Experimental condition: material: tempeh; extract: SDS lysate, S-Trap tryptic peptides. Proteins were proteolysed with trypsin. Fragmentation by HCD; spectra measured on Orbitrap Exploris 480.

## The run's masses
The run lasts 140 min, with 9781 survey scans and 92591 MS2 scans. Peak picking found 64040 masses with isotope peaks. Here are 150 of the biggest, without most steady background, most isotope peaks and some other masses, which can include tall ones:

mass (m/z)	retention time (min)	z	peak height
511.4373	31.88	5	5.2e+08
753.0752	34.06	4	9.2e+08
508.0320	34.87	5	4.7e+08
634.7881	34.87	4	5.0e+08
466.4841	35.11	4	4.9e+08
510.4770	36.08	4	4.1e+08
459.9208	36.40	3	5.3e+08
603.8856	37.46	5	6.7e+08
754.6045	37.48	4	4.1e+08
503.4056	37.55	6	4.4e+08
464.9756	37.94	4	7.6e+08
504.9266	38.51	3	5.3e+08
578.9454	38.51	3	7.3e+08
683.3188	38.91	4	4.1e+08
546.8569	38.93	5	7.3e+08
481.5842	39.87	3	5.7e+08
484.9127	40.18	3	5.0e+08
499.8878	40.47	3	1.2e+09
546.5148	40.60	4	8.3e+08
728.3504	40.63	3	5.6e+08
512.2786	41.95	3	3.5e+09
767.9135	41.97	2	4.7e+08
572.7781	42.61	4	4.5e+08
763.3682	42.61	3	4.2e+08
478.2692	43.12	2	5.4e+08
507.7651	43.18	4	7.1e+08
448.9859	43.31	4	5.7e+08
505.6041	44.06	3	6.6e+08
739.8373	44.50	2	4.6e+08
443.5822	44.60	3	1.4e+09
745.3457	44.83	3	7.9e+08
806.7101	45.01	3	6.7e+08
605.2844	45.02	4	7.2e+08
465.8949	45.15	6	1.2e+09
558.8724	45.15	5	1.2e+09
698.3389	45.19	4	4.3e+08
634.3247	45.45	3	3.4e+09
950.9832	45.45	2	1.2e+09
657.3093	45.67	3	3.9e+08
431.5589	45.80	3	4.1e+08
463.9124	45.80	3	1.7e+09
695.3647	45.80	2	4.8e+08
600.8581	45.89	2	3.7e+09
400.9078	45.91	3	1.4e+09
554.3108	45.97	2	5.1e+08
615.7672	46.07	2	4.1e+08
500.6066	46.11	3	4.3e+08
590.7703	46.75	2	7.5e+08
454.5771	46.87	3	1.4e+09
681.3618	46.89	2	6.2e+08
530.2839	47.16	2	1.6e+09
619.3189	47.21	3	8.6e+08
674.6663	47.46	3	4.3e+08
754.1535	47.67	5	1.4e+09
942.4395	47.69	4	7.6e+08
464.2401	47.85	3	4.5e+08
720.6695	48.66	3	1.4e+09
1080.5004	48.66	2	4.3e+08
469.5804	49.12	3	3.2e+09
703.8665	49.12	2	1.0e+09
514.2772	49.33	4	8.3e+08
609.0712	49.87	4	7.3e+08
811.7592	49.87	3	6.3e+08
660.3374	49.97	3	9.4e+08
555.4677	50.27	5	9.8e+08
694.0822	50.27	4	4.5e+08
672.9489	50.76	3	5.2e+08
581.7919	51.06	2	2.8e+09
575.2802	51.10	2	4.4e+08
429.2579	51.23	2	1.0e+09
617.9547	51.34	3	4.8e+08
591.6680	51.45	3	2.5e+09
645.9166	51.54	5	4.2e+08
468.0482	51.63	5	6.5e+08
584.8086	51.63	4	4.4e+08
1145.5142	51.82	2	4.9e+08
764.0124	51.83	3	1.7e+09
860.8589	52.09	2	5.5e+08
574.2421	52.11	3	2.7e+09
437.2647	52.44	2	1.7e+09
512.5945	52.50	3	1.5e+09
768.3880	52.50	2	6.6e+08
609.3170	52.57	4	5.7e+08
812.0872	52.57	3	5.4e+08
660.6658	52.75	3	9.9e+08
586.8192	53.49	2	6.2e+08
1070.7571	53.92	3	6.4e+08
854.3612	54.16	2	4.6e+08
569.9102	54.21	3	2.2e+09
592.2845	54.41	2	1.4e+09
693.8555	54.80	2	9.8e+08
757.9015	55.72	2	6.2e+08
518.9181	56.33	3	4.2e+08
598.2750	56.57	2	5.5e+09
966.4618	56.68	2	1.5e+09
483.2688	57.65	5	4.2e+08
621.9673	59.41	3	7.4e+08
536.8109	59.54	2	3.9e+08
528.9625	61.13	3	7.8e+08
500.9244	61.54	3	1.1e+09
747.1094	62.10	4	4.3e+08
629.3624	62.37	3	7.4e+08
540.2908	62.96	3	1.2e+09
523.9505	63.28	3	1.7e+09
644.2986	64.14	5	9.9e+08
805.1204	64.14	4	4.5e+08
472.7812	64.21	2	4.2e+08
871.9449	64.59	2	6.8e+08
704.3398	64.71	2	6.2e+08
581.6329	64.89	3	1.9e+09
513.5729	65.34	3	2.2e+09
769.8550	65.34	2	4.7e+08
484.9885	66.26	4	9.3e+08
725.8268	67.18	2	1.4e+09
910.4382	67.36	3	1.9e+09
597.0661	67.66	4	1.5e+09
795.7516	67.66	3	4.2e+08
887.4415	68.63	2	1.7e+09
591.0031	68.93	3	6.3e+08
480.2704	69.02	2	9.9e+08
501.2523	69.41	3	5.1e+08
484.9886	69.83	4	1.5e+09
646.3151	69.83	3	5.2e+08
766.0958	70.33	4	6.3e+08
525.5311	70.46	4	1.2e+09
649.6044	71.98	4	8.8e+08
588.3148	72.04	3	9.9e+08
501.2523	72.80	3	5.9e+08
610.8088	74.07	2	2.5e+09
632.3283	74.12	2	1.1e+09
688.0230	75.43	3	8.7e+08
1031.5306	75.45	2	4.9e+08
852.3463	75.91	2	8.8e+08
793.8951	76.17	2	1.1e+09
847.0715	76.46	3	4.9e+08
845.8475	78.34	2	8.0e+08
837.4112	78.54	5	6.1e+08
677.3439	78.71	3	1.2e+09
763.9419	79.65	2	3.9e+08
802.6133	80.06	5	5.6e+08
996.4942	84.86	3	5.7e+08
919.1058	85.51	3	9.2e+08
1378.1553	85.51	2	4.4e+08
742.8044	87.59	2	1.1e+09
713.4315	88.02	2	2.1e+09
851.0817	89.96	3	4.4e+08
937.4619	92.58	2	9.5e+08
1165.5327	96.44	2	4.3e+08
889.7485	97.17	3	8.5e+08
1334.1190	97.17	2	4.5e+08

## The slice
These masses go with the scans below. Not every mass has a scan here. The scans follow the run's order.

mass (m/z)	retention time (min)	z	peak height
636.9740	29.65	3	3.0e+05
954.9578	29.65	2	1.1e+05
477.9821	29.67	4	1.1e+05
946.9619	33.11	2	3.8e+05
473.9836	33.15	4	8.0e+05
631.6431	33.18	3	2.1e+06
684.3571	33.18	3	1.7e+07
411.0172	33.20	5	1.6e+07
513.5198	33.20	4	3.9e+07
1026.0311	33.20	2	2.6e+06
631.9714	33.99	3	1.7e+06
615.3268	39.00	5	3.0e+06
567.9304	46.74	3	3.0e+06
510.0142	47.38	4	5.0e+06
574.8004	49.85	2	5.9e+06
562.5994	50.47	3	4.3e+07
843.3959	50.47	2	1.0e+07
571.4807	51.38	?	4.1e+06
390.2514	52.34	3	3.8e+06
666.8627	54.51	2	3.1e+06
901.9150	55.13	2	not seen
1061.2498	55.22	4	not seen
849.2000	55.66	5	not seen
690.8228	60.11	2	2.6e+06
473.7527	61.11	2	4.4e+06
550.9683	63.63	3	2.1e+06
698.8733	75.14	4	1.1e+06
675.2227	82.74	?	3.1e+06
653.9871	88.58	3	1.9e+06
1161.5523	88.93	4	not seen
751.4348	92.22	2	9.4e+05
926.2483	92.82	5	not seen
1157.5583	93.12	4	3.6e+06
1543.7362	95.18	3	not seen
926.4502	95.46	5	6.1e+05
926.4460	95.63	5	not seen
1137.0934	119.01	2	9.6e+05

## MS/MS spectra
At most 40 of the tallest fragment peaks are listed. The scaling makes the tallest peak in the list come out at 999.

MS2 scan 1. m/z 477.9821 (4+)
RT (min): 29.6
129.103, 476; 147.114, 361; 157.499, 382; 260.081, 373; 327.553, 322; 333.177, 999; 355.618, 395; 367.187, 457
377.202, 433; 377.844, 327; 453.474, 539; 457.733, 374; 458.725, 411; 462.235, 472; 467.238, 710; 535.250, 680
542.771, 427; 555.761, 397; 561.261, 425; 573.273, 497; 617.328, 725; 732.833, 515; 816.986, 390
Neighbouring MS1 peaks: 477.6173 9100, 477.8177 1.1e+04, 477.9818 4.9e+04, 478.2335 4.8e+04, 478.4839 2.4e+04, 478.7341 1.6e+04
Labelled peaks: 147.11 y1, 333.18 y3, 617.33 y6, 573.27 b5, 458.73 b8 2+, 129.10 y1-H2O
Assignment: GRTEEKTNQTM(+15.99)GNIGEK, 90%

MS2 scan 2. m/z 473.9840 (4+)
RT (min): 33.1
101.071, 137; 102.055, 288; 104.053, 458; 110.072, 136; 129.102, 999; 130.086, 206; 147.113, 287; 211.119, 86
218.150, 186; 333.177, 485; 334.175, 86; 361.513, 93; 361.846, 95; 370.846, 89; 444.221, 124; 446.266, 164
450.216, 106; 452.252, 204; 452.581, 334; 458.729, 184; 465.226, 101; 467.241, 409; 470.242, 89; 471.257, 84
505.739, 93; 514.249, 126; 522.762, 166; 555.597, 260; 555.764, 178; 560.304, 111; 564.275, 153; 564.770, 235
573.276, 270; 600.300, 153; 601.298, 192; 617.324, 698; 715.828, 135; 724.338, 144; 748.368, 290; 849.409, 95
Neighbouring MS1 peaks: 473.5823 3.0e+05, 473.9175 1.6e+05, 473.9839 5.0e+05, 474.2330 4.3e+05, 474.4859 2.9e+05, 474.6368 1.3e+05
Compared with scan 1, this peptide measures about 15.99 Da lighter. Recurring here: that scan's b8 2+, y1, y3 and y6.
Labelled peaks: 147.11 y1, 333.18 y3, 446.27 y4, 560.30 y5, 617.32 y6, 748.37 y7, 849.41 y8, 444.22 b4, 458.73 b8 2+, 522.76 b9 2+, 573.28 b10 2+, 724.34 b13 2+, 129.10 y1-H2O, 130.09 y1-NH3, 600.30 y6-NH3, 450.22 b8-NH3 2+, 514.25 b9-NH3 2+, 564.28 b10-H2O 2+, 564.77 b10-NH3 2+, 715.83 b13-NH3 2+, 101.07 imm Q, 102.06 imm E, 104.05 imm M
Assignment: GRTEEKTNQTMGNIGEK, 99%

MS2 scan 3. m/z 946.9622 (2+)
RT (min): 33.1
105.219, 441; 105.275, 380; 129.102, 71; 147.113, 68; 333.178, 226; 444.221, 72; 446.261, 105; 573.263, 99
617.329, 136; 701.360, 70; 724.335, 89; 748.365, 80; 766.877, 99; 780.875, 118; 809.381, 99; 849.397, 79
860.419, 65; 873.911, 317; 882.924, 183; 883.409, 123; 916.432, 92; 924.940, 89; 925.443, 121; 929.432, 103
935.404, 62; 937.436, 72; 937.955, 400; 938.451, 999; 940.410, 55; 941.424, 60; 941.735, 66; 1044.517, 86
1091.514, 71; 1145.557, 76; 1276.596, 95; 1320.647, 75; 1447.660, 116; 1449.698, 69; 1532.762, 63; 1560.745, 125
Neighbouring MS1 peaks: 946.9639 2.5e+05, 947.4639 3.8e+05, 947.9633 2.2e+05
The same neutral mass as scan 2, at another charge and at about the same time. The peaks in common include that scan's b4, b13 2+, y1, y3, y4, y6 and y7.
Labelled peaks: 147.11 y1, 333.18 y3, 446.26 y4, 617.33 y6, 748.37 y7, 1091.51 y10, 1320.65 y12, 1449.70 y13, 444.22 b4, 573.26 b5, 701.36 b6, 1044.52 b9, 1145.56 b10, 1276.60 b11, 1447.66 b13, 724.34 b13 2+, 1560.75 b14, 780.88 b14 2+, 809.38 b15 2+, 873.91 b16 2+, 129.10 y1-H2O, 937.96 parent-H2O 2+, 938.45 parent-NH3 2+
Assignment: GRTEEKTNQTMGNIGEK, 99%

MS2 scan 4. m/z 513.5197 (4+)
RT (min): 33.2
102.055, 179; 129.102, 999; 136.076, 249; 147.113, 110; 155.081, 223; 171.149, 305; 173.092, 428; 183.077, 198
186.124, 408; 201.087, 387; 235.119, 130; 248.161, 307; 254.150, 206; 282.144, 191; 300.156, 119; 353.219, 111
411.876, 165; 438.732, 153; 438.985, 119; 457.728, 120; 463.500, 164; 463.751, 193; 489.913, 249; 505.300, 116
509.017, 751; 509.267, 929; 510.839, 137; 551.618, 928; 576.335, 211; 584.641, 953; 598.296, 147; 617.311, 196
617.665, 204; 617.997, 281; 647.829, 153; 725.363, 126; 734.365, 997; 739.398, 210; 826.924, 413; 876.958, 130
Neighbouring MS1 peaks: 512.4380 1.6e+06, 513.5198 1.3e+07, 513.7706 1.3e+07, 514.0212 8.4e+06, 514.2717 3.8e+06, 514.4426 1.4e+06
Labelled peaks: 147.11 y1, 248.16 y2, 505.30 y4, 576.34 y5, 739.40 y6, 617.31 y10 2+, 411.88 y10 3+, 734.37 y12 2+, 489.91 y12 3+, 826.92 y14 2+, 551.62 y14 3+, 584.64 y15 3+, 438.73 y15 4+, 617.67 y16 3+, 463.50 y16 4+, 201.09 b2, 300.16 b3, 129.10 y1-H2O, 725.36 y12-H2O 2+, 183.08 b2-H2O, 282.14 b3-H2O, 598.30 b11-H2O 2+, 647.83 b12-H2O 2+, 102.06 a1, 173.09 a2, 509.02 parent-H2O 4+, 509.27 parent-NH3 4+, 186.12 internal GK, 235.12 internal PH, 136.08 imm Y, 438.99 y15 4+ iso1, 463.75 y16 4+ iso1, 618.00 y16 3+ iso1
Assignment: EAVVGKPHHEEVYAKETK, 99%

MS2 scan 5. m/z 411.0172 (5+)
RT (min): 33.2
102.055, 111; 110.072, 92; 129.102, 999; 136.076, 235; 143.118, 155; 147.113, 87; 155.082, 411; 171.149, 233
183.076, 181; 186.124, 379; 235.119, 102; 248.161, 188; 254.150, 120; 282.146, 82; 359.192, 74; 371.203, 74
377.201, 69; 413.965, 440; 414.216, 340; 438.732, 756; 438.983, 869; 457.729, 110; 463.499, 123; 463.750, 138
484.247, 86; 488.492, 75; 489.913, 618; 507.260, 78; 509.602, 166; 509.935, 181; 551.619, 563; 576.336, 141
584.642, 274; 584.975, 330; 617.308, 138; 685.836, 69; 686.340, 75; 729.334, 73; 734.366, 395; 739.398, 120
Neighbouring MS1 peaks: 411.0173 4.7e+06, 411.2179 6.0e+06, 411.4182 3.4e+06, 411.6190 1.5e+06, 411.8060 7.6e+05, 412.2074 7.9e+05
The same neutral mass as scan 4, at another charge and at about the same time. Shared peaks include that scan's y2, y5, y6, y10 2+, y12 2+, y12 3+, y14 3+ and y15 3+.
Labelled peaks: 147.11 y1, 248.16 y2, 377.20 y3, 576.34 y5, 739.40 y6, 617.31 y10 2+, 685.84 y11 2+, 734.37 y12 2+, 489.91 y12 3+, 551.62 y14 3+, 584.64 y15 3+, 129.10 y1-H2O, 359.19 y3-H2O, 183.08 b2-H2O, 282.15 b3-H2O, 102.06 a1, 729.33 internal PHHEEV, 110.07 imm H, 136.08 imm Y, 584.98 y15 3+ iso1, 686.34 y11 2+ iso1
Assignment: EAVVGKPHHEEVYAKETK, 99%

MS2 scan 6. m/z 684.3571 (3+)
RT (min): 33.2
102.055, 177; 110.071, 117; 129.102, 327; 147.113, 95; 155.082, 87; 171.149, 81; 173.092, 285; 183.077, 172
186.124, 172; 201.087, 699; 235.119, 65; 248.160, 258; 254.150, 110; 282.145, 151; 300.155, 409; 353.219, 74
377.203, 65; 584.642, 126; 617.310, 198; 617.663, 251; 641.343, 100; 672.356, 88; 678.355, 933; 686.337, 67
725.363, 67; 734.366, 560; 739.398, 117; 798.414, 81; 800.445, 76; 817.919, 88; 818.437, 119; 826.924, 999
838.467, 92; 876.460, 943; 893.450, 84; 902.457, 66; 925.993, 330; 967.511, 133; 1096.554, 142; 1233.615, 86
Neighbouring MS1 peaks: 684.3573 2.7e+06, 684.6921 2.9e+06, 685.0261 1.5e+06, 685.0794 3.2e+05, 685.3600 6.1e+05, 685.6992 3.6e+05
Same neutral mass as scan 5, in a different charge state and at about the same time. Recurring here: scan 5's y1, y2, y3, y6, y10 2+, y12 2+ and y15 3+.
Labelled peaks: 147.11 y1, 248.16 y2, 377.20 y3, 739.40 y6, 838.47 y7, 967.51 y8, 1096.55 y9, 1233.62 y10, 617.31 y10 2+, 734.37 y12 2+, 798.41 y13 2+, 826.92 y14 2+, 876.46 y15 2+, 584.64 y15 3+, 925.99 y16 2+, 617.66 y16 3+, 641.34 y17 3+, 201.09 b2, 300.16 b3, 902.46 b16 2+, 129.10 y1-H2O, 725.36 y12-H2O 2+, 817.92 y14-H2O 2+, 183.08 b2-H2O, 282.15 b3-H2O, 800.45 b8-H2O, 893.45 b16-H2O 2+, 102.06 a1, 173.09 a2, 678.36 parent-H2O 3+, 186.12 internal GK, 235.12 internal PH, 110.07 imm H
Assignment: EAVVGKPHHEEVYAKETK, 99%

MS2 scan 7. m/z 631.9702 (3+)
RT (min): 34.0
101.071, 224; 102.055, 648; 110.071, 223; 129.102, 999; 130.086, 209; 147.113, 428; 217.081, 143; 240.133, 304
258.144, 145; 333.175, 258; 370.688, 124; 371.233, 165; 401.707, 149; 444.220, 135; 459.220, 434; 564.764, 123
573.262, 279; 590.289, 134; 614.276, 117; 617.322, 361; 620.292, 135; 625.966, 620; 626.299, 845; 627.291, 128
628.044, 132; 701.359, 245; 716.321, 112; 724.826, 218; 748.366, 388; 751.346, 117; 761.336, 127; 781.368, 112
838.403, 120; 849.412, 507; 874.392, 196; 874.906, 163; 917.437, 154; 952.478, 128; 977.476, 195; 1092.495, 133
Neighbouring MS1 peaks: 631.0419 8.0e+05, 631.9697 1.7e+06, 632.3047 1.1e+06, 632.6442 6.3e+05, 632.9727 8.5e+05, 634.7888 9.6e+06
Relative to scan 3, the neutral mass is about 0.98 Da heavier. Shared peaks include that scan's b4, b5, b6, y1, y3, y6 and y7. Moved by the same mass, divided by the ion's charge: that scan's b13 2+ to 724.83, b14 2+ to 781.37, b16 2+ to 874.39, y10 to 1092.50.
Labelled peaks: 147.11 y1, 333.18 y3, 617.32 y6, 748.37 y7, 849.41 y8, 977.48 y9, 1092.50 y10, 444.22 b4, 573.26 b5, 701.36 b6, 401.71 b7 2+, 917.44 b8, 459.22 b8 2+, 724.83 b13 2+, 781.37 b14 2+, 874.39 b16 2+, 129.10 y1-H2O, 130.09 y1-NH3, 258.14 y2-H2O, 564.76 b10-H2O 2+, 625.97 parent-H2O 3+, 626.30 parent-NH3 3+, 217.08 internal TN(+0.98), 101.07 imm Q, 102.06 imm E
Assignment: GRTEEKTN(+0.98)QTMGNIGEK, 99%

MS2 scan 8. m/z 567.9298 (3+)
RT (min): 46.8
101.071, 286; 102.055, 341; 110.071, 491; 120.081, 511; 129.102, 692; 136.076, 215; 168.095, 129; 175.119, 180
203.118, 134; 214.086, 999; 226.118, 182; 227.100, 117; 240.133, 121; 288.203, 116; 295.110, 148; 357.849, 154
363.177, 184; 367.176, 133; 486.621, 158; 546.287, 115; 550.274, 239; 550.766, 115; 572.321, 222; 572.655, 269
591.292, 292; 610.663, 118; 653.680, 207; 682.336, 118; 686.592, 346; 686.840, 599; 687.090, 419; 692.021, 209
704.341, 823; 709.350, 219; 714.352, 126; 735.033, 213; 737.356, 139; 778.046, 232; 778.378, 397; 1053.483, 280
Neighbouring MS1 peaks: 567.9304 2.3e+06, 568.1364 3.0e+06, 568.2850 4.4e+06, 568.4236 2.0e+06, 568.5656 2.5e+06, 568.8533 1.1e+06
Labelled peaks: 175.12 y1, 288.20 y2, 546.29 y4, 709.35 y5, 1053.48 y9, 591.29 y10 2+, 704.34 y12 2+, 295.11 b2, 102.06 imm E, 120.08 imm F, 136.08 imm Y
Assignment: FM(+15.99)PEKGSAEYEELR, 99%

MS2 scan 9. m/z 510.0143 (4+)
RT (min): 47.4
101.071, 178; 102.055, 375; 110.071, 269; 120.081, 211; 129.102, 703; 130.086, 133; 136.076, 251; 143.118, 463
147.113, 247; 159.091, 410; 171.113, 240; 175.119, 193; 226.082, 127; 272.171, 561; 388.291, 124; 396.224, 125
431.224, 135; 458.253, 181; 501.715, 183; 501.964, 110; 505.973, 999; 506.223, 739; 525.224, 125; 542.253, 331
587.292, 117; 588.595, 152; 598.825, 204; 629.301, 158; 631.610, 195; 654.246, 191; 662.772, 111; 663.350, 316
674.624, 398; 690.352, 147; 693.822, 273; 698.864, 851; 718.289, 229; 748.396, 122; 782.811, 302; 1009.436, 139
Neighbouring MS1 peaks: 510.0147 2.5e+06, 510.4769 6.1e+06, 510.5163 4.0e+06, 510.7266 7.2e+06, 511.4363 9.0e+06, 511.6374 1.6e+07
Labelled peaks: 147.11 y1, 388.29 y3, 598.83 y9 2+, 663.35 y10 2+, 698.86 y11 2+, 748.40 y12 2+, 171.11 b2, 542.25 b5, 129.10 y1-H2O, 130.09 y1-NH3, 690.35 y11-NH3 2+, 525.22 b5-NH3, 143.12 a2, 101.07 imm Q, 102.06 imm E, 136.08 imm Y
Assignment: AVENQVAENYYRPDLKK, 90%

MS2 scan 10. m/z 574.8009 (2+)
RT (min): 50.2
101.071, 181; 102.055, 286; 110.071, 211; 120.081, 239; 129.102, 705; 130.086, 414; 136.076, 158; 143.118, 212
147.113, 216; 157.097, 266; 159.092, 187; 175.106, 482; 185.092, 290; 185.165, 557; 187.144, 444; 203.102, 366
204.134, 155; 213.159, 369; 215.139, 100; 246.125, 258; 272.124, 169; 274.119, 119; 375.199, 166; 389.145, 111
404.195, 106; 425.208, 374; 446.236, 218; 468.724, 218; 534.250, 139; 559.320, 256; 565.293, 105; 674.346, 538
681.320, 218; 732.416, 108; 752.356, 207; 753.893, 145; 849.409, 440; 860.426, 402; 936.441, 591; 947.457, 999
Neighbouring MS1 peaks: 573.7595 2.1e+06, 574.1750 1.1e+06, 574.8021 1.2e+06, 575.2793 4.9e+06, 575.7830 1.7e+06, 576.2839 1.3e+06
Labelled peaks: 147.11 y1, 204.13 y2, 534.25 y5, 681.32 y6, 752.36 y7, 849.41 y8, 425.21 y8 2+, 936.44 y9, 468.72 y9 2+, 213.16 b2, 129.10 y1-H2O, 130.09 y1-NH3, 185.17 a2, 102.06 imm E, 120.08 imm F
Assignment: LVSPAFSNEGK, 99%
Likely co-fragmented peptide: TTSWDLANNK (2+), giving 203.10 b2, 375.20 y3, 446.24 y4, 559.32 y5, 674.35 y6, 860.43 y7, 947.46 y8

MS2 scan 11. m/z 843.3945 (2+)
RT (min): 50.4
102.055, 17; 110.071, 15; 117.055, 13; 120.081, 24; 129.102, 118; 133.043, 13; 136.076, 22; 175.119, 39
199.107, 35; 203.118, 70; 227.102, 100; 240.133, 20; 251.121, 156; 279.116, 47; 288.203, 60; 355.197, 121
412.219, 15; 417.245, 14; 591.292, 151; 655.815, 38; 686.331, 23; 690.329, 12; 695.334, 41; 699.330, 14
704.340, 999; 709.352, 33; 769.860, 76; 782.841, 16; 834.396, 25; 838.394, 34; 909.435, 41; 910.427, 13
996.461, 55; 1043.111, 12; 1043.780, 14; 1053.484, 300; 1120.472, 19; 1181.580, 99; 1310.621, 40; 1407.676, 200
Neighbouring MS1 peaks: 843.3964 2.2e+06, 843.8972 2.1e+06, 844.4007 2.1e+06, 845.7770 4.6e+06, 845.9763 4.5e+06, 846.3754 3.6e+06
Relative to scan 8, this peptide measures about 15.99 Da lighter. Recurring here: that scan's y1, y2, y5, y9, y10 2+ and y12 2+. Shifted by that mass: scan 8's b2 to 279.12.
Labelled peaks: 175.12 y1, 288.20 y2, 417.25 y3, 709.35 y5, 838.39 y6, 909.44 y7, 996.46 y8, 1053.48 y9, 1181.58 y10, 591.29 y10 2+, 1310.62 y11, 655.82 y11 2+, 1407.68 y12, 704.34 y12 2+, 769.86 y13 2+, 279.12 b2, 690.33 b6, 695.33 y12-H2O 2+, 251.12 a2, 834.40 parent-H2O 2+, 199.11 internal PE-CO, 227.10 internal PE, 355.20 internal PEK, 412.22 internal PEKG, 102.06 imm E, 120.08 imm F, 136.08 imm Y
Assignment: FMPEKGSAEYEELR, 99%

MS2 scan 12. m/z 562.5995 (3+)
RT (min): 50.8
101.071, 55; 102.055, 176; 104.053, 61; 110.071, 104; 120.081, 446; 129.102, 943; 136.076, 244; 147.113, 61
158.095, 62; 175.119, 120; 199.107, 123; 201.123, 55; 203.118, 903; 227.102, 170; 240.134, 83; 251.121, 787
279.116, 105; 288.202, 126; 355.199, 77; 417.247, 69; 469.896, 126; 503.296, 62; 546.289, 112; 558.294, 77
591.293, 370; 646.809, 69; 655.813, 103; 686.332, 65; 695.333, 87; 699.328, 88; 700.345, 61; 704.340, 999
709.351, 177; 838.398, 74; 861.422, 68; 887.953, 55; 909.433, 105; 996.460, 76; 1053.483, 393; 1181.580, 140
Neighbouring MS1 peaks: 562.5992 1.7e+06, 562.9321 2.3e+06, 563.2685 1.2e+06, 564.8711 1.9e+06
Same neutral mass as scan 11, at another charge and at about the same time. The peaks in common include scan 11's y6, y7, y8, y9, y10, y10 2+, y11 2+ and y12 2+.
Labelled peaks: 175.12 y1, 288.20 y2, 417.25 y3, 546.29 y4, 709.35 y5, 838.40 y6, 909.43 y7, 996.46 y8, 1053.48 y9, 1181.58 y10, 591.29 y10 2+, 655.81 y11 2+, 704.34 y12 2+, 469.90 y12 3+, 279.12 b2, 646.81 y11-H2O 2+, 695.33 y12-H2O 2+, 251.12 a2, 199.11 internal PE-CO, 227.10 internal PE, 355.20 internal PEK, 102.06 imm E, 104.05 imm M, 120.08 imm F, 136.08 imm Y
Assignment: FMPEKGSAEYEELR, 99%

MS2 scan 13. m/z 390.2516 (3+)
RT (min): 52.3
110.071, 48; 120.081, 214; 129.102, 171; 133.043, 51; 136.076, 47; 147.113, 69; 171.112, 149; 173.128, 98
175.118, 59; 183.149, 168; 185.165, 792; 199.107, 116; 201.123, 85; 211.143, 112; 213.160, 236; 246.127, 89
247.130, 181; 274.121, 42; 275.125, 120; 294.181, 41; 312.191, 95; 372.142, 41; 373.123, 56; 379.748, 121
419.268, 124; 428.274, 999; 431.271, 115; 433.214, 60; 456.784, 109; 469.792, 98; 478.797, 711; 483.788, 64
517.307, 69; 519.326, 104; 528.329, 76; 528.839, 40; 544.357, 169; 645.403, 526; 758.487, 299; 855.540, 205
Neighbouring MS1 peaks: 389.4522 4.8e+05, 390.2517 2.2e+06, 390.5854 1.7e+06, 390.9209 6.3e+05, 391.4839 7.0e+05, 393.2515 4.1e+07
Labelled peaks: 147.11 y1, 431.27 y3, 544.36 y4, 645.40 y5, 758.49 y6, 379.75 y6 2+, 855.54 y7, 428.27 y7 2+, 478.80 y8 2+, 528.33 y9 2+, 213.16 b2, 129.10 y1-H2O, 419.27 y7-H2O 2+, 469.79 y8-H2O 2+, 519.33 y9-H2O 2+, 185.17 a2, 171.11 internal TP-CO, 173.13 internal VT-CO, 183.15 internal PL-CO, 199.11 internal TP, 201.12 internal VT, 211.14 internal PL, 294.18 internal TPL-H2O, 312.19 internal TPL
Assignment: LVTPLTLQRK, 99%

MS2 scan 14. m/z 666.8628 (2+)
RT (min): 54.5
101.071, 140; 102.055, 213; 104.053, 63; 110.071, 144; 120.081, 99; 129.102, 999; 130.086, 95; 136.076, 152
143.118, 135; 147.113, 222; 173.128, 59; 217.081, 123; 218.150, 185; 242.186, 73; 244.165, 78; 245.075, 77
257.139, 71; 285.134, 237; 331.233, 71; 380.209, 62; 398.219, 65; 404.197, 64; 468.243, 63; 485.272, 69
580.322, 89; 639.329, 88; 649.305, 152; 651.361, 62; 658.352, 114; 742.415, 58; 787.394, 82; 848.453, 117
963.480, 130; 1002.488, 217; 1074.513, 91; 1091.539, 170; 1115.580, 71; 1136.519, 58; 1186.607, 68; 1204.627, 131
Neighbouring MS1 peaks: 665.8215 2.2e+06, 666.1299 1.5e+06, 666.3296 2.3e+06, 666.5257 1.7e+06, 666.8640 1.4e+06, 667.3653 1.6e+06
Labelled peaks: 147.11 y1, 218.15 y2, 331.23 y3, 848.45 y8, 963.48 y9, 1091.54 y10, 1204.63 y11, 242.19 b2, 485.27 b4, 742.42 b7, 1002.49 b9, 1115.58 b10, 1186.61 b11, 129.10 y1-H2O, 130.09 y1-NH3, 1074.51 y10-NH3, 468.24 b4-NH3, 658.35 parent-NH3 2+, 101.07 imm Q, 102.06 imm E, 104.05 imm M
Assignment: KLQDGSLMEIAK, 99%

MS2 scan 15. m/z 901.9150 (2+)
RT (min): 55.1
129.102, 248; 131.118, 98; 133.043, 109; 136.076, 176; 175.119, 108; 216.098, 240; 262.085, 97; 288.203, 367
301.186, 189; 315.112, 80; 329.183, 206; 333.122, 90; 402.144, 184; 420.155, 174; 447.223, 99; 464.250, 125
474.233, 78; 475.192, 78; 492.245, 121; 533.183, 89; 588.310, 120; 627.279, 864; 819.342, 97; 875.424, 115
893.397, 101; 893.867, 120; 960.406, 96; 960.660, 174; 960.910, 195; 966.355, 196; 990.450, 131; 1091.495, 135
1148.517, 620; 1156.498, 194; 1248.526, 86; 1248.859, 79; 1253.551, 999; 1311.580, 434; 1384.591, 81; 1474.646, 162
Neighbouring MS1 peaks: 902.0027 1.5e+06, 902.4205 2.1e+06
Labelled peaks: 175.12 y1, 588.31 y6, 875.42 y9, 990.45 y10, 1091.50 y11, 1148.52 y12, 1311.58 y13, 216.10 b3, 329.18 b4, 492.25 b5, 1474.65 b15, 474.23 b5-H2O, 301.19 a4, 464.25 a5, 893.40 parent-NH3 2+, 136.08 imm Y
Assignment: TGGLYYGTDTADTGTGPR, 99%

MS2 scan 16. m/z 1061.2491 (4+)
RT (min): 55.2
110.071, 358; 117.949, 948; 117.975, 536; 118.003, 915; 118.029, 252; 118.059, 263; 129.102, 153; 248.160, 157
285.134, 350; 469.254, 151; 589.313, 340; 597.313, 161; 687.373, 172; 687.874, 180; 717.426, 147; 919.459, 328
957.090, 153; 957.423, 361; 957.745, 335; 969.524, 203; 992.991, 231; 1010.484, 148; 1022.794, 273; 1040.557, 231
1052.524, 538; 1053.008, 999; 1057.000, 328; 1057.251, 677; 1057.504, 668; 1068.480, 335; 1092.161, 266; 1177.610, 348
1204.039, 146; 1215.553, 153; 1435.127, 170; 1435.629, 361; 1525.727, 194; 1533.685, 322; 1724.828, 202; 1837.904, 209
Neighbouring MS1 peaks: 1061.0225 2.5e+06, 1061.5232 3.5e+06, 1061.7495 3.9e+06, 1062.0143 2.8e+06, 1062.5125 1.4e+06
Labelled peaks: 248.16 y2, 969.52 y9, 1040.56 y10, 1177.61 y11, 589.31 y11 2+, 687.37 y13 2+, 1435.13 b24 2+, 957.09 b24 3+, 129.10 y1-H2O, 1057.00 parent-NH3 4+, 110.07 imm H, 687.87 y13 2+ iso1, 957.42 b24 3+ iso1, 1057.25 parent-NH3 4+ iso1, 1057.50 parent-NH3 4+ iso2, 1435.63 b24 2+ iso1
Assignment: HYDDQGRKVDEYGNVERQTDEYGNPVHATSVTYVATK, 60%; alternatively something unlisted, 40%

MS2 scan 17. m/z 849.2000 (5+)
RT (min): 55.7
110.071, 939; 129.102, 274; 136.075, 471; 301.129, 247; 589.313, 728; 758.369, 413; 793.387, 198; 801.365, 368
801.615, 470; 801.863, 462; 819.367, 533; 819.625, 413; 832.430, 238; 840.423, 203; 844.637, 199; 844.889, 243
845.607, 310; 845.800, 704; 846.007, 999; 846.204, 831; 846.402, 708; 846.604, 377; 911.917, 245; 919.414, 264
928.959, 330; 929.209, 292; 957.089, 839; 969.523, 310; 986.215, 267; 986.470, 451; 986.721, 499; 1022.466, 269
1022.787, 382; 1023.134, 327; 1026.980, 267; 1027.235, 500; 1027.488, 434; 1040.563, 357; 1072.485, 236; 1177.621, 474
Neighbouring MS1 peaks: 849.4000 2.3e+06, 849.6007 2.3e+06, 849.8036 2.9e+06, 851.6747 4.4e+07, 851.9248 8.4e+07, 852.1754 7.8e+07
Labelled peaks: 969.52 y9, 1040.56 y10, 1177.62 y11, 589.31 y11 2+, 301.13 b2, 957.09 b24 3+, 1022.47 b26 3+, 129.10 y1-H2O, 845.61 parent-H2O 5+, 845.80 parent-NH3 5+, 110.07 imm H, 136.08 imm Y, 846.01 parent-NH3 5+ iso1, 846.20 parent-NH3 5+ iso2, 846.40 parent-NH3 5+ iso3
Assignment: HYDDQGRKVDEYGNVERQTDEYGNPVHATSVTYVATK, 60%; alternatively something unlisted, 40%

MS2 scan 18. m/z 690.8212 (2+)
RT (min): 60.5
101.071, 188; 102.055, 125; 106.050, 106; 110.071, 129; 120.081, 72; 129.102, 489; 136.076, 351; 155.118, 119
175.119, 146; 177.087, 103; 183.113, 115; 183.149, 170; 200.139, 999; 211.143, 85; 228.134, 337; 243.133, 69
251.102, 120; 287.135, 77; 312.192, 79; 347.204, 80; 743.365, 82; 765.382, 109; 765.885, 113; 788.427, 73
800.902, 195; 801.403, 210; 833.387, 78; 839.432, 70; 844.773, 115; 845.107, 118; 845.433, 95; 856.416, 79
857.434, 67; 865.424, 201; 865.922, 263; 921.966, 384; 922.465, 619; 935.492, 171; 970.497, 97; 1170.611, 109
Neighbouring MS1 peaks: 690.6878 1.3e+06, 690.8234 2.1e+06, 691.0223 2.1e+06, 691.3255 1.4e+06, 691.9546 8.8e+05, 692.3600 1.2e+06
Labelled peaks: 106.05 y1, 177.09 y2, 833.39 b7, 287.14 y3-H2O, 251.10 a2, 101.07 imm Q, 136.08 imm Y
Assignment: DYGQQQISGVQAS, 90%

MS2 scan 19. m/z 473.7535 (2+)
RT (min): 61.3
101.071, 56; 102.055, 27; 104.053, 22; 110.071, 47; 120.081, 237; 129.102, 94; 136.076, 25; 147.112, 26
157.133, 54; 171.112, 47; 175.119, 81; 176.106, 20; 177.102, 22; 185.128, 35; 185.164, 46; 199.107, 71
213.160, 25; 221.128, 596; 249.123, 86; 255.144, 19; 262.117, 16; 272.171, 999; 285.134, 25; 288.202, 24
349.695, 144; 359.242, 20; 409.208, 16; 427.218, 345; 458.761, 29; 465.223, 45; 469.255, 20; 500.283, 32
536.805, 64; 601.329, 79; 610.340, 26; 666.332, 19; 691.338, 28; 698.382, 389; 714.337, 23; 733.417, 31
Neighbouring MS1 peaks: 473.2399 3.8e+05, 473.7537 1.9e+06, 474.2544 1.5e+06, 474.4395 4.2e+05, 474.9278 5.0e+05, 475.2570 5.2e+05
Labelled peaks: 175.12 y1, 272.17 y2, 500.28 y4, 601.33 y5, 698.38 y6, 349.70 y6 2+, 249.12 b2, 255.14 y2-NH3, 221.13 a2, 171.11 internal PT-CO, 199.11 internal PT, 427.22 internal PTLD, 120.08 imm F
Assignment: TFPTLDPR, 99%

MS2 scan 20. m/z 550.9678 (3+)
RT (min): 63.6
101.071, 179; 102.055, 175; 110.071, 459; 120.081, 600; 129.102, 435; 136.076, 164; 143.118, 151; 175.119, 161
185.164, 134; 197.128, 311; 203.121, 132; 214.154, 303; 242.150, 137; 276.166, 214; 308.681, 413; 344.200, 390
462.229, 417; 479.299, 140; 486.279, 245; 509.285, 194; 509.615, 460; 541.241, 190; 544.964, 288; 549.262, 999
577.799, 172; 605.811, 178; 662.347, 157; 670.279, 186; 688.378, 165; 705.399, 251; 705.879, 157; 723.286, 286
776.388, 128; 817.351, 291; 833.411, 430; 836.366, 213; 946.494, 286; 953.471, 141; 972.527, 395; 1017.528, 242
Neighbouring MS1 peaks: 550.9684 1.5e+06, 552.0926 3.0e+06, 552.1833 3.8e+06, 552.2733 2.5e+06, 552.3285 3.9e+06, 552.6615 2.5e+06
Labelled peaks: 175.12 y1, 276.17 y2, 462.23 y4, 549.26 y5, 662.35 y6, 776.39 y7, 833.41 y8, 946.49 y9, 1017.53 y10, 577.80 y11 2+, 242.15 b2, 705.40 b7, 479.30 b5-H2O, 308.68 b6-H2O 2+, 344.20 b7-H2O 2+, 972.53 b10-NH3, 486.28 b10-H2O 2+, 101.07 a1, 214.15 a2, 544.96 parent-H2O 3+, 102.06 imm E, 110.07 imm H
Assignment: QLAALHALGNISGETR, 99%
Likely co-fragmented peptide: RC(+57.02)FDGSLFEYC(+57.02)AK (3+), giving 541.24 y4, 723.29 b6, 817.35 y6, 836.37 b7

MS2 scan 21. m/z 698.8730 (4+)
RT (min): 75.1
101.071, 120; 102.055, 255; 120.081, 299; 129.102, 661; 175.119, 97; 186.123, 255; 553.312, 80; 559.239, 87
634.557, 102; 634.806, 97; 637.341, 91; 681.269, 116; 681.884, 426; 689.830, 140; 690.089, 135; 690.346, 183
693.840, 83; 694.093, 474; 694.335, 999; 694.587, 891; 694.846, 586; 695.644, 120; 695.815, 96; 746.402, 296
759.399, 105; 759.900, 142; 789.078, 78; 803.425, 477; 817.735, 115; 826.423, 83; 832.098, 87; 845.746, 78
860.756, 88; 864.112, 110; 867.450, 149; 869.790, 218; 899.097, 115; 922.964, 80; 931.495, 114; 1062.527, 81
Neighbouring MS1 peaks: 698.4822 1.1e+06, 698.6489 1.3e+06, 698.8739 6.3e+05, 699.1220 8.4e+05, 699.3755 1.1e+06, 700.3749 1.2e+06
Labelled peaks: 175.12 y1, 553.31 y9 2+, 681.88 y12 2+, 746.40 y13 2+, 803.43 y14 2+, 867.45 y15 2+, 931.50 y16 2+, 1062.53 y18 2+, 789.08 y20 3+, 832.10 y21 3+, 869.79 y22 3+, 186.12 b2, 922.96 y16-NH3 2+, 101.07 imm Q, 102.06 imm E, 120.08 imm F
Assignment: GKLEKLFDQQNEGSIFAISREQVR, 90%

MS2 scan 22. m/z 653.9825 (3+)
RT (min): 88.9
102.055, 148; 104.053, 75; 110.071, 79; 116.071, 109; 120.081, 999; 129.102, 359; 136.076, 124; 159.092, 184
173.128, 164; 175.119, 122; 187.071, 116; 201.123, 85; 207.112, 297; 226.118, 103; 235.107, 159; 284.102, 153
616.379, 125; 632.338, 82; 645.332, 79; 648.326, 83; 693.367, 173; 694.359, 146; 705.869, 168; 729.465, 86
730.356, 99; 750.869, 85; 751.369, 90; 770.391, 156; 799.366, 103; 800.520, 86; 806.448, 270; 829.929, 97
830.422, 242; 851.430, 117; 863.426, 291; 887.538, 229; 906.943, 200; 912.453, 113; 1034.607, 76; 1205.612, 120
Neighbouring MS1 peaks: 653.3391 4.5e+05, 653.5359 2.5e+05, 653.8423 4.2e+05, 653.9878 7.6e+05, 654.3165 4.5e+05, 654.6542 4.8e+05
Labelled peaks: 175.12 y1, 616.38 y5, 729.47 y6, 887.54 y8, 1034.61 y9, 632.34 y11 2+, 705.87 y12 2+, 770.39 y13 2+, 863.43 y15 2+, 906.94 y16 2+, 235.11 b2, 207.11 a2, 187.07 internal GE, 102.06 imm E, 120.08 imm F
Assignment: FSGEEFDNFSALAEKLR, 90%

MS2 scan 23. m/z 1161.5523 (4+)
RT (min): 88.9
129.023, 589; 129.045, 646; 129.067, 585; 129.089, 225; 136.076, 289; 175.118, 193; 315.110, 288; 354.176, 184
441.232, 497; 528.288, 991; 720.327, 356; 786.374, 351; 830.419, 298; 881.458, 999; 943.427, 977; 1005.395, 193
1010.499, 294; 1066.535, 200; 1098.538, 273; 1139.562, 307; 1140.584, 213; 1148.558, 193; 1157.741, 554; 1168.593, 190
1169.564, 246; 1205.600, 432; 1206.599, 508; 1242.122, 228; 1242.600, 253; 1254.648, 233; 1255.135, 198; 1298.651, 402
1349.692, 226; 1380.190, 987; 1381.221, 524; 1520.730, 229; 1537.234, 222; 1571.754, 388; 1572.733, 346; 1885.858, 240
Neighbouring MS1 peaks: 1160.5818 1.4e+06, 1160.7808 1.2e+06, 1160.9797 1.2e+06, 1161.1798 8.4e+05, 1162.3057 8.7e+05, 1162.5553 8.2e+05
Labelled peaks: 175.12 y1, 528.29 y4, 881.46 y7, 441.23 y7 2+, 1010.50 y8, 1571.75 y13, 786.37 y13 2+, 1885.86 y16, 943.43 y16 2+, 315.11 internal PGC(+57.02), 354.18 internal PQQ, 136.08 imm Y
Assignment: RPSYTNGPQEIYIQQGKGIFGM(+15.99)IYPGC(+57.02)PSTFEEPQQPQQR, 60%; alternatively something unlisted, 40%

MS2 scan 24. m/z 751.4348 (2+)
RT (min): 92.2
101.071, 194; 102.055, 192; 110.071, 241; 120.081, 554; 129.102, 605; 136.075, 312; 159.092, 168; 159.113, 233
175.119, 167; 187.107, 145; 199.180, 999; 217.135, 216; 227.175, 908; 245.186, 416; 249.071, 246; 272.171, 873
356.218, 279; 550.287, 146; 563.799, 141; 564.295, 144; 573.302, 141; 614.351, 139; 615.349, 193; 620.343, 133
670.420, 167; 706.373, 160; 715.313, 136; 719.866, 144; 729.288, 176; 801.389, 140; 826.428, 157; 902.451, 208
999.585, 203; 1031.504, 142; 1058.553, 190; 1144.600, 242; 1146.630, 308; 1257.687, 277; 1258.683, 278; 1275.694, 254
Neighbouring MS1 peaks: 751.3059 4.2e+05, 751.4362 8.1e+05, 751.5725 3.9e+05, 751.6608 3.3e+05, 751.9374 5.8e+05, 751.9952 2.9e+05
Labelled peaks: 245.19 y2, 670.42 y6, 999.59 y9, 1275.69 y11, 227.18 b2, 356.22 b3, 1144.60 b10, 1257.69 b11, 563.80 b10-H2O 2+, 564.30 b10-NH3 2+, 620.34 b11-H2O 2+, 199.18 a2, 102.06 imm E, 120.08 imm F, 1258.68 b11 iso1
Assignment: ILEFNSKPNTLLL, 99%

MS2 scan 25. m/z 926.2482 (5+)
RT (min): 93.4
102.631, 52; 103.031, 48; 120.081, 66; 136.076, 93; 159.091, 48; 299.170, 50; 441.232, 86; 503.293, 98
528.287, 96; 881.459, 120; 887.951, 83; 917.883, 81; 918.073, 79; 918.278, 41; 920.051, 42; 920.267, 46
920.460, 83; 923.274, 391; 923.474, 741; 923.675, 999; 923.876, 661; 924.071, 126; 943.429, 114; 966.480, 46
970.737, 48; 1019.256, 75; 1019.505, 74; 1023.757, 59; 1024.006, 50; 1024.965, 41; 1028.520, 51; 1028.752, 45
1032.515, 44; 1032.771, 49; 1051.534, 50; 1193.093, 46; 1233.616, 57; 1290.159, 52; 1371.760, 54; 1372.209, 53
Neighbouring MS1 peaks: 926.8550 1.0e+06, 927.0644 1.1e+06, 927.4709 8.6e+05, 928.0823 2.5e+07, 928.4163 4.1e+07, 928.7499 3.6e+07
Labelled peaks: 528.29 y4, 881.46 y7, 441.23 y7 2+, 943.43 y16 2+, 1024.97 y17 2+, 1233.62 b22 2+, 1290.16 b23 2+, 1019.51 b27 3+, 120.08 imm F, 136.08 imm Y
Assignment: RPSYTNGPQEIYIQQGKGIFGMIYPGC(+57.02)PSTFEEPQQPQQR, 60%; alternatively something unlisted, 40%

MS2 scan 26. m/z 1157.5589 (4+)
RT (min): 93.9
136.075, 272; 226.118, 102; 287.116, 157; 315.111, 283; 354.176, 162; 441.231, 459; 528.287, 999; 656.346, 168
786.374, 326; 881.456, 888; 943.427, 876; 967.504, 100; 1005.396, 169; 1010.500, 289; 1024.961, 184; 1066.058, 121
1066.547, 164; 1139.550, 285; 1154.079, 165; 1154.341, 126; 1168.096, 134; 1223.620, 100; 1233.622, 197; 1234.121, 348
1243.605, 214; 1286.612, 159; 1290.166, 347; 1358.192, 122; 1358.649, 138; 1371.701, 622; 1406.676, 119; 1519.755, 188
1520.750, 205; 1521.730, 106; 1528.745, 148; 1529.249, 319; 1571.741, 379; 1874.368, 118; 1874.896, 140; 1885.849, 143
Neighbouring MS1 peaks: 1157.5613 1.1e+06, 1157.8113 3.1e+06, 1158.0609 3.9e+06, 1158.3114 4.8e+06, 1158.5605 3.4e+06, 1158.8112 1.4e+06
Labelled peaks: 528.29 y4, 656.35 y5, 881.46 y7, 441.23 y7 2+, 1010.50 y8, 1139.55 y9, 1286.61 y10, 1571.74 y13, 786.37 y13 2+, 1885.85 y16, 943.43 y16 2+, 1024.96 y17 2+, 1243.61 b11, 1406.68 b12, 1519.76 b13, 1066.06 b19 2+, 1168.10 b21 2+, 1233.62 b22 2+, 1290.17 b23 2+, 1371.70 b24 2+, 1528.75 b27 2+, 226.12 internal PQ, 315.11 internal PGC(+57.02), 354.18 internal PQQ, 136.08 imm Y, 1234.12 b22 2+ iso1, 1520.75 b13 iso1, 1529.25 b27 2+ iso1
Assignment: RPSYTNGPQEIYIQQGKGIFGMIYPGC(+57.02)PSTFEEPQQPQQR, 90%

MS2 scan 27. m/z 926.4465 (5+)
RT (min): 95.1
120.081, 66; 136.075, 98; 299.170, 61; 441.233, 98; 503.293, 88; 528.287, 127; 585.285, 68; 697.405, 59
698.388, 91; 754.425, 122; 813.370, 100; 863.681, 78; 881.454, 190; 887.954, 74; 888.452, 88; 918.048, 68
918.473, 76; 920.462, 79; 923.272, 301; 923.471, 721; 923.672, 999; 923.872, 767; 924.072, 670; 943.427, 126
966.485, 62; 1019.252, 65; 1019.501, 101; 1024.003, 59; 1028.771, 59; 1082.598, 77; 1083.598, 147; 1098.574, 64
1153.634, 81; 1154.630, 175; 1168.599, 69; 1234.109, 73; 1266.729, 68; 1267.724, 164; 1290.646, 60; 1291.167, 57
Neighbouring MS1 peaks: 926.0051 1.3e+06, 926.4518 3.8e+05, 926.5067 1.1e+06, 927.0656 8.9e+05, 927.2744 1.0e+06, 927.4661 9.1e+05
Labelled peaks: 528.29 y4, 881.45 y7, 441.23 y7 2+, 943.43 y16 2+, 1168.60 b21 2+, 1234.11 b22 2+, 1290.65 b23 2+, 966.49 b26 3+, 120.08 imm F, 136.08 imm Y
Assignment: RPSYTN(+0.98)GPQEIYIQQGKGIFGMIYPGC(+57.02)PSTFEEPQQPQQR, 35%; alternatively R(+0.98)PSYTNGPQEIYIQQGKGIFGMIYPGC(+57.02)PSTFEEPQQPQQR, 5%; alternatively something unlisted, 60%
The doubt is over which residue is modified.

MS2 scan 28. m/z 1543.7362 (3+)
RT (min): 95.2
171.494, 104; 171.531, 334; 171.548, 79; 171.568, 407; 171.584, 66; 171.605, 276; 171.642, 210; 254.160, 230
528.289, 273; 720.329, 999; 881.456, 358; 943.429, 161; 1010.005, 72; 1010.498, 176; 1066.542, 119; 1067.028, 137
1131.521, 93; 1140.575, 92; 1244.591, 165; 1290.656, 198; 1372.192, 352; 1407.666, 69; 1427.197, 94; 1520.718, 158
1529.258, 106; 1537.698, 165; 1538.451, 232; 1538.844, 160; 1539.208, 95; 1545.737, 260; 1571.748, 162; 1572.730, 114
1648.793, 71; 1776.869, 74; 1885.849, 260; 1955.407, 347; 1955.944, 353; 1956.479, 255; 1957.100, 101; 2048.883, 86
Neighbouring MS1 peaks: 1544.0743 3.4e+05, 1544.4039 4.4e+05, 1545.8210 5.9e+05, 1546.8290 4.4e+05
Labelled peaks: 528.29 y4, 881.46 y7, 1010.50 y8, 1571.75 y13, 1885.85 y16, 943.43 y16 2+, 2048.88 y17, 254.16 b2, 720.33 b6, 1131.52 b10, 1244.59 b11, 1407.67 b12, 1520.72 b13, 1648.79 b14, 1776.87 b15, 1010.01 b18 2+, 1066.54 b19 2+, 1290.66 b23 2+, 1372.19 b24 2+, 1529.26 b27 2+, 1545.74 y27-H2O 2+, 1537.70 parent-NH3 3+
Assignment: RPSYTN(+0.98)GPQEIYIQQGKGIFGMIYPGC(+57.02)PSTFEEPQQPQQR at M+1, 90%

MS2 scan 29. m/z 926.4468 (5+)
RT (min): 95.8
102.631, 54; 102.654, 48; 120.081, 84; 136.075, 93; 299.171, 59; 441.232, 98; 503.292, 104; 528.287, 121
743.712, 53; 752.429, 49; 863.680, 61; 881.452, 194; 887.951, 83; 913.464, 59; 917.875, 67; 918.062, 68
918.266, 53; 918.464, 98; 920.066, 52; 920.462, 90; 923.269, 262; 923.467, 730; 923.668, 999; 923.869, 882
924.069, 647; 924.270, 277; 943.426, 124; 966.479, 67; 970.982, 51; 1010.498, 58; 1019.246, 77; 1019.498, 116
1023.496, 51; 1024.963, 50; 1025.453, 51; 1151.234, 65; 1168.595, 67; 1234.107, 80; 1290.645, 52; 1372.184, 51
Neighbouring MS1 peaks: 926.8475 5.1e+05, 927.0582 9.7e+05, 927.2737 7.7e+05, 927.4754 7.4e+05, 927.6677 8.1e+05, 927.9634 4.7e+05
Labelled peaks: 528.29 y4, 881.45 y7, 441.23 y7 2+, 1010.50 y8, 943.43 y16 2+, 1024.96 y17 2+, 1168.60 b21 2+, 1234.11 b22 2+, 1290.65 b23 2+, 1372.18 b24 2+, 966.48 b26 3+, 120.08 imm F, 136.08 imm Y
Assignment: RPSYTN(+0.98)GPQEIYIQQGKGIFGMIYPGC(+57.02)PSTFEEPQQPQQR, 35%; alternatively something unlisted, 65%

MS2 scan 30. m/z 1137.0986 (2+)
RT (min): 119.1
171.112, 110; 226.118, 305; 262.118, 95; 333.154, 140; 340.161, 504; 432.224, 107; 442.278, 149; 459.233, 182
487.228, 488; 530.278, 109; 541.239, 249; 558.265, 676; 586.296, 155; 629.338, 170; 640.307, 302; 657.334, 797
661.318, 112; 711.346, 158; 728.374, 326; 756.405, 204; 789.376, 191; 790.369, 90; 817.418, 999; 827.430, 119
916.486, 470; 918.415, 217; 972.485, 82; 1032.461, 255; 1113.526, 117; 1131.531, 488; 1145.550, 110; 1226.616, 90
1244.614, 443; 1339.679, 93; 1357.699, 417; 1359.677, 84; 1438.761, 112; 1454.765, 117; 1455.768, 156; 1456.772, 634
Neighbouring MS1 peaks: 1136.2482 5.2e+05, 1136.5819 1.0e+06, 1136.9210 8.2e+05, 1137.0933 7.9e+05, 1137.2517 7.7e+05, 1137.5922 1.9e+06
Labelled peaks: 817.42 y8, 916.49 y9, 661.32 b6, 789.38 b7, 918.42 b8, 1032.46 b10, 1131.53 b11, 1244.61 b12, 1357.70 b13, 1456.77 b14, 1113.53 b11-H2O, 1339.68 b13-H2O, 1438.76 b14-H2O, 171.11 internal AV, 226.12 internal PQ, 262.12 internal NF, 333.15 internal NFA, 340.16 internal PQN, 432.22 internal NFAV, 487.23 internal PQNF, 558.27 internal PQNFA, 657.33 internal PQNFAV
Assignment: VFDGELQEGGVLIVPQNFAVAA, 90%

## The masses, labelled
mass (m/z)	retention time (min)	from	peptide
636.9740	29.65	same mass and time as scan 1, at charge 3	GRTEEKTNQTM(+15.99)GNIGEK
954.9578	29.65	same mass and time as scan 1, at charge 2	GRTEEKTNQTM(+15.99)GNIGEK
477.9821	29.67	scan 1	GRTEEKTNQTM(+15.99)GNIGEK
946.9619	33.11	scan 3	GRTEEKTNQTMGNIGEK
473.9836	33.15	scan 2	GRTEEKTNQTMGNIGEK
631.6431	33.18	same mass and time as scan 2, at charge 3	GRTEEKTNQTMGNIGEK
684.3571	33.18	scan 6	EAVVGKPHHEEVYAKETK
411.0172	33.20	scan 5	EAVVGKPHHEEVYAKETK
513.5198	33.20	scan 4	EAVVGKPHHEEVYAKETK
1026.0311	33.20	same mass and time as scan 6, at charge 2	EAVVGKPHHEEVYAKETK
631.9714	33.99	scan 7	GRTEEKTN(+0.98)QTMGNIGEK
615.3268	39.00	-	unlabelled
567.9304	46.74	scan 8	FM(+15.99)PEKGSAEYEELR
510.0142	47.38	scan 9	AVENQVAENYYRPDLKK
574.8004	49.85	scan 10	LVSPAFSNEGK
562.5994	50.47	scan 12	FMPEKGSAEYEELR
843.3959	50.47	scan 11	FMPEKGSAEYEELR
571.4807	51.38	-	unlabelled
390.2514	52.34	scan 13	LVTPLTLQRK
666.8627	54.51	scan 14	KLQDGSLMEIAK
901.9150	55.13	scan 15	TGGLYYGTDTADTGTGPR
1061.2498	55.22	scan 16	HYDDQGRKVDEYGNVERQTDEYGNPVHATSVTYVATK (uncertain)
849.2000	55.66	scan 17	HYDDQGRKVDEYGNVERQTDEYGNPVHATSVTYVATK (uncertain)
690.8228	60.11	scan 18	DYGQQQISGVQAS
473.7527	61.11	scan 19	TFPTLDPR
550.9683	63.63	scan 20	QLAALHALGNISGETR
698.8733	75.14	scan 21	GKLEKLFDQQNEGSIFAISREQVR
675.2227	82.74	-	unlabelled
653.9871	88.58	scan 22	FSGEEFDNFSALAEKLR
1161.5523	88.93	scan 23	RPSYTNGPQEIYIQQGKGIFGM(+15.99)IYPGC(+57.02)PSTFEEPQQPQQR (uncertain)
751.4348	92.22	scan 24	ILEFNSKPNTLLL
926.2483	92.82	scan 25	RPSYTNGPQEIYIQQGKGIFGMIYPGC(+57.02)PSTFEEPQQPQQR (uncertain)
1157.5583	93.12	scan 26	RPSYTNGPQEIYIQQGKGIFGMIYPGC(+57.02)PSTFEEPQQPQQR
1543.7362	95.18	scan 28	RPSYTN(+0.98)GPQEIYIQQGKGIFGMIYPGC(+57.02)PSTFEEPQQPQQR at M+1
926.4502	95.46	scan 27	RPSYTN(+0.98)GPQEIYIQQGKGIFGMIYPGC(+57.02)PSTFEEPQQPQQR (only a guess)
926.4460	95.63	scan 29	RPSYTN(+0.98)GPQEIYIQQGKGIFGMIYPGC(+57.02)PSTFEEPQQPQQR (only a guess)
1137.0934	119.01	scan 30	VFDGELQEGGVLIVPQNFAVAA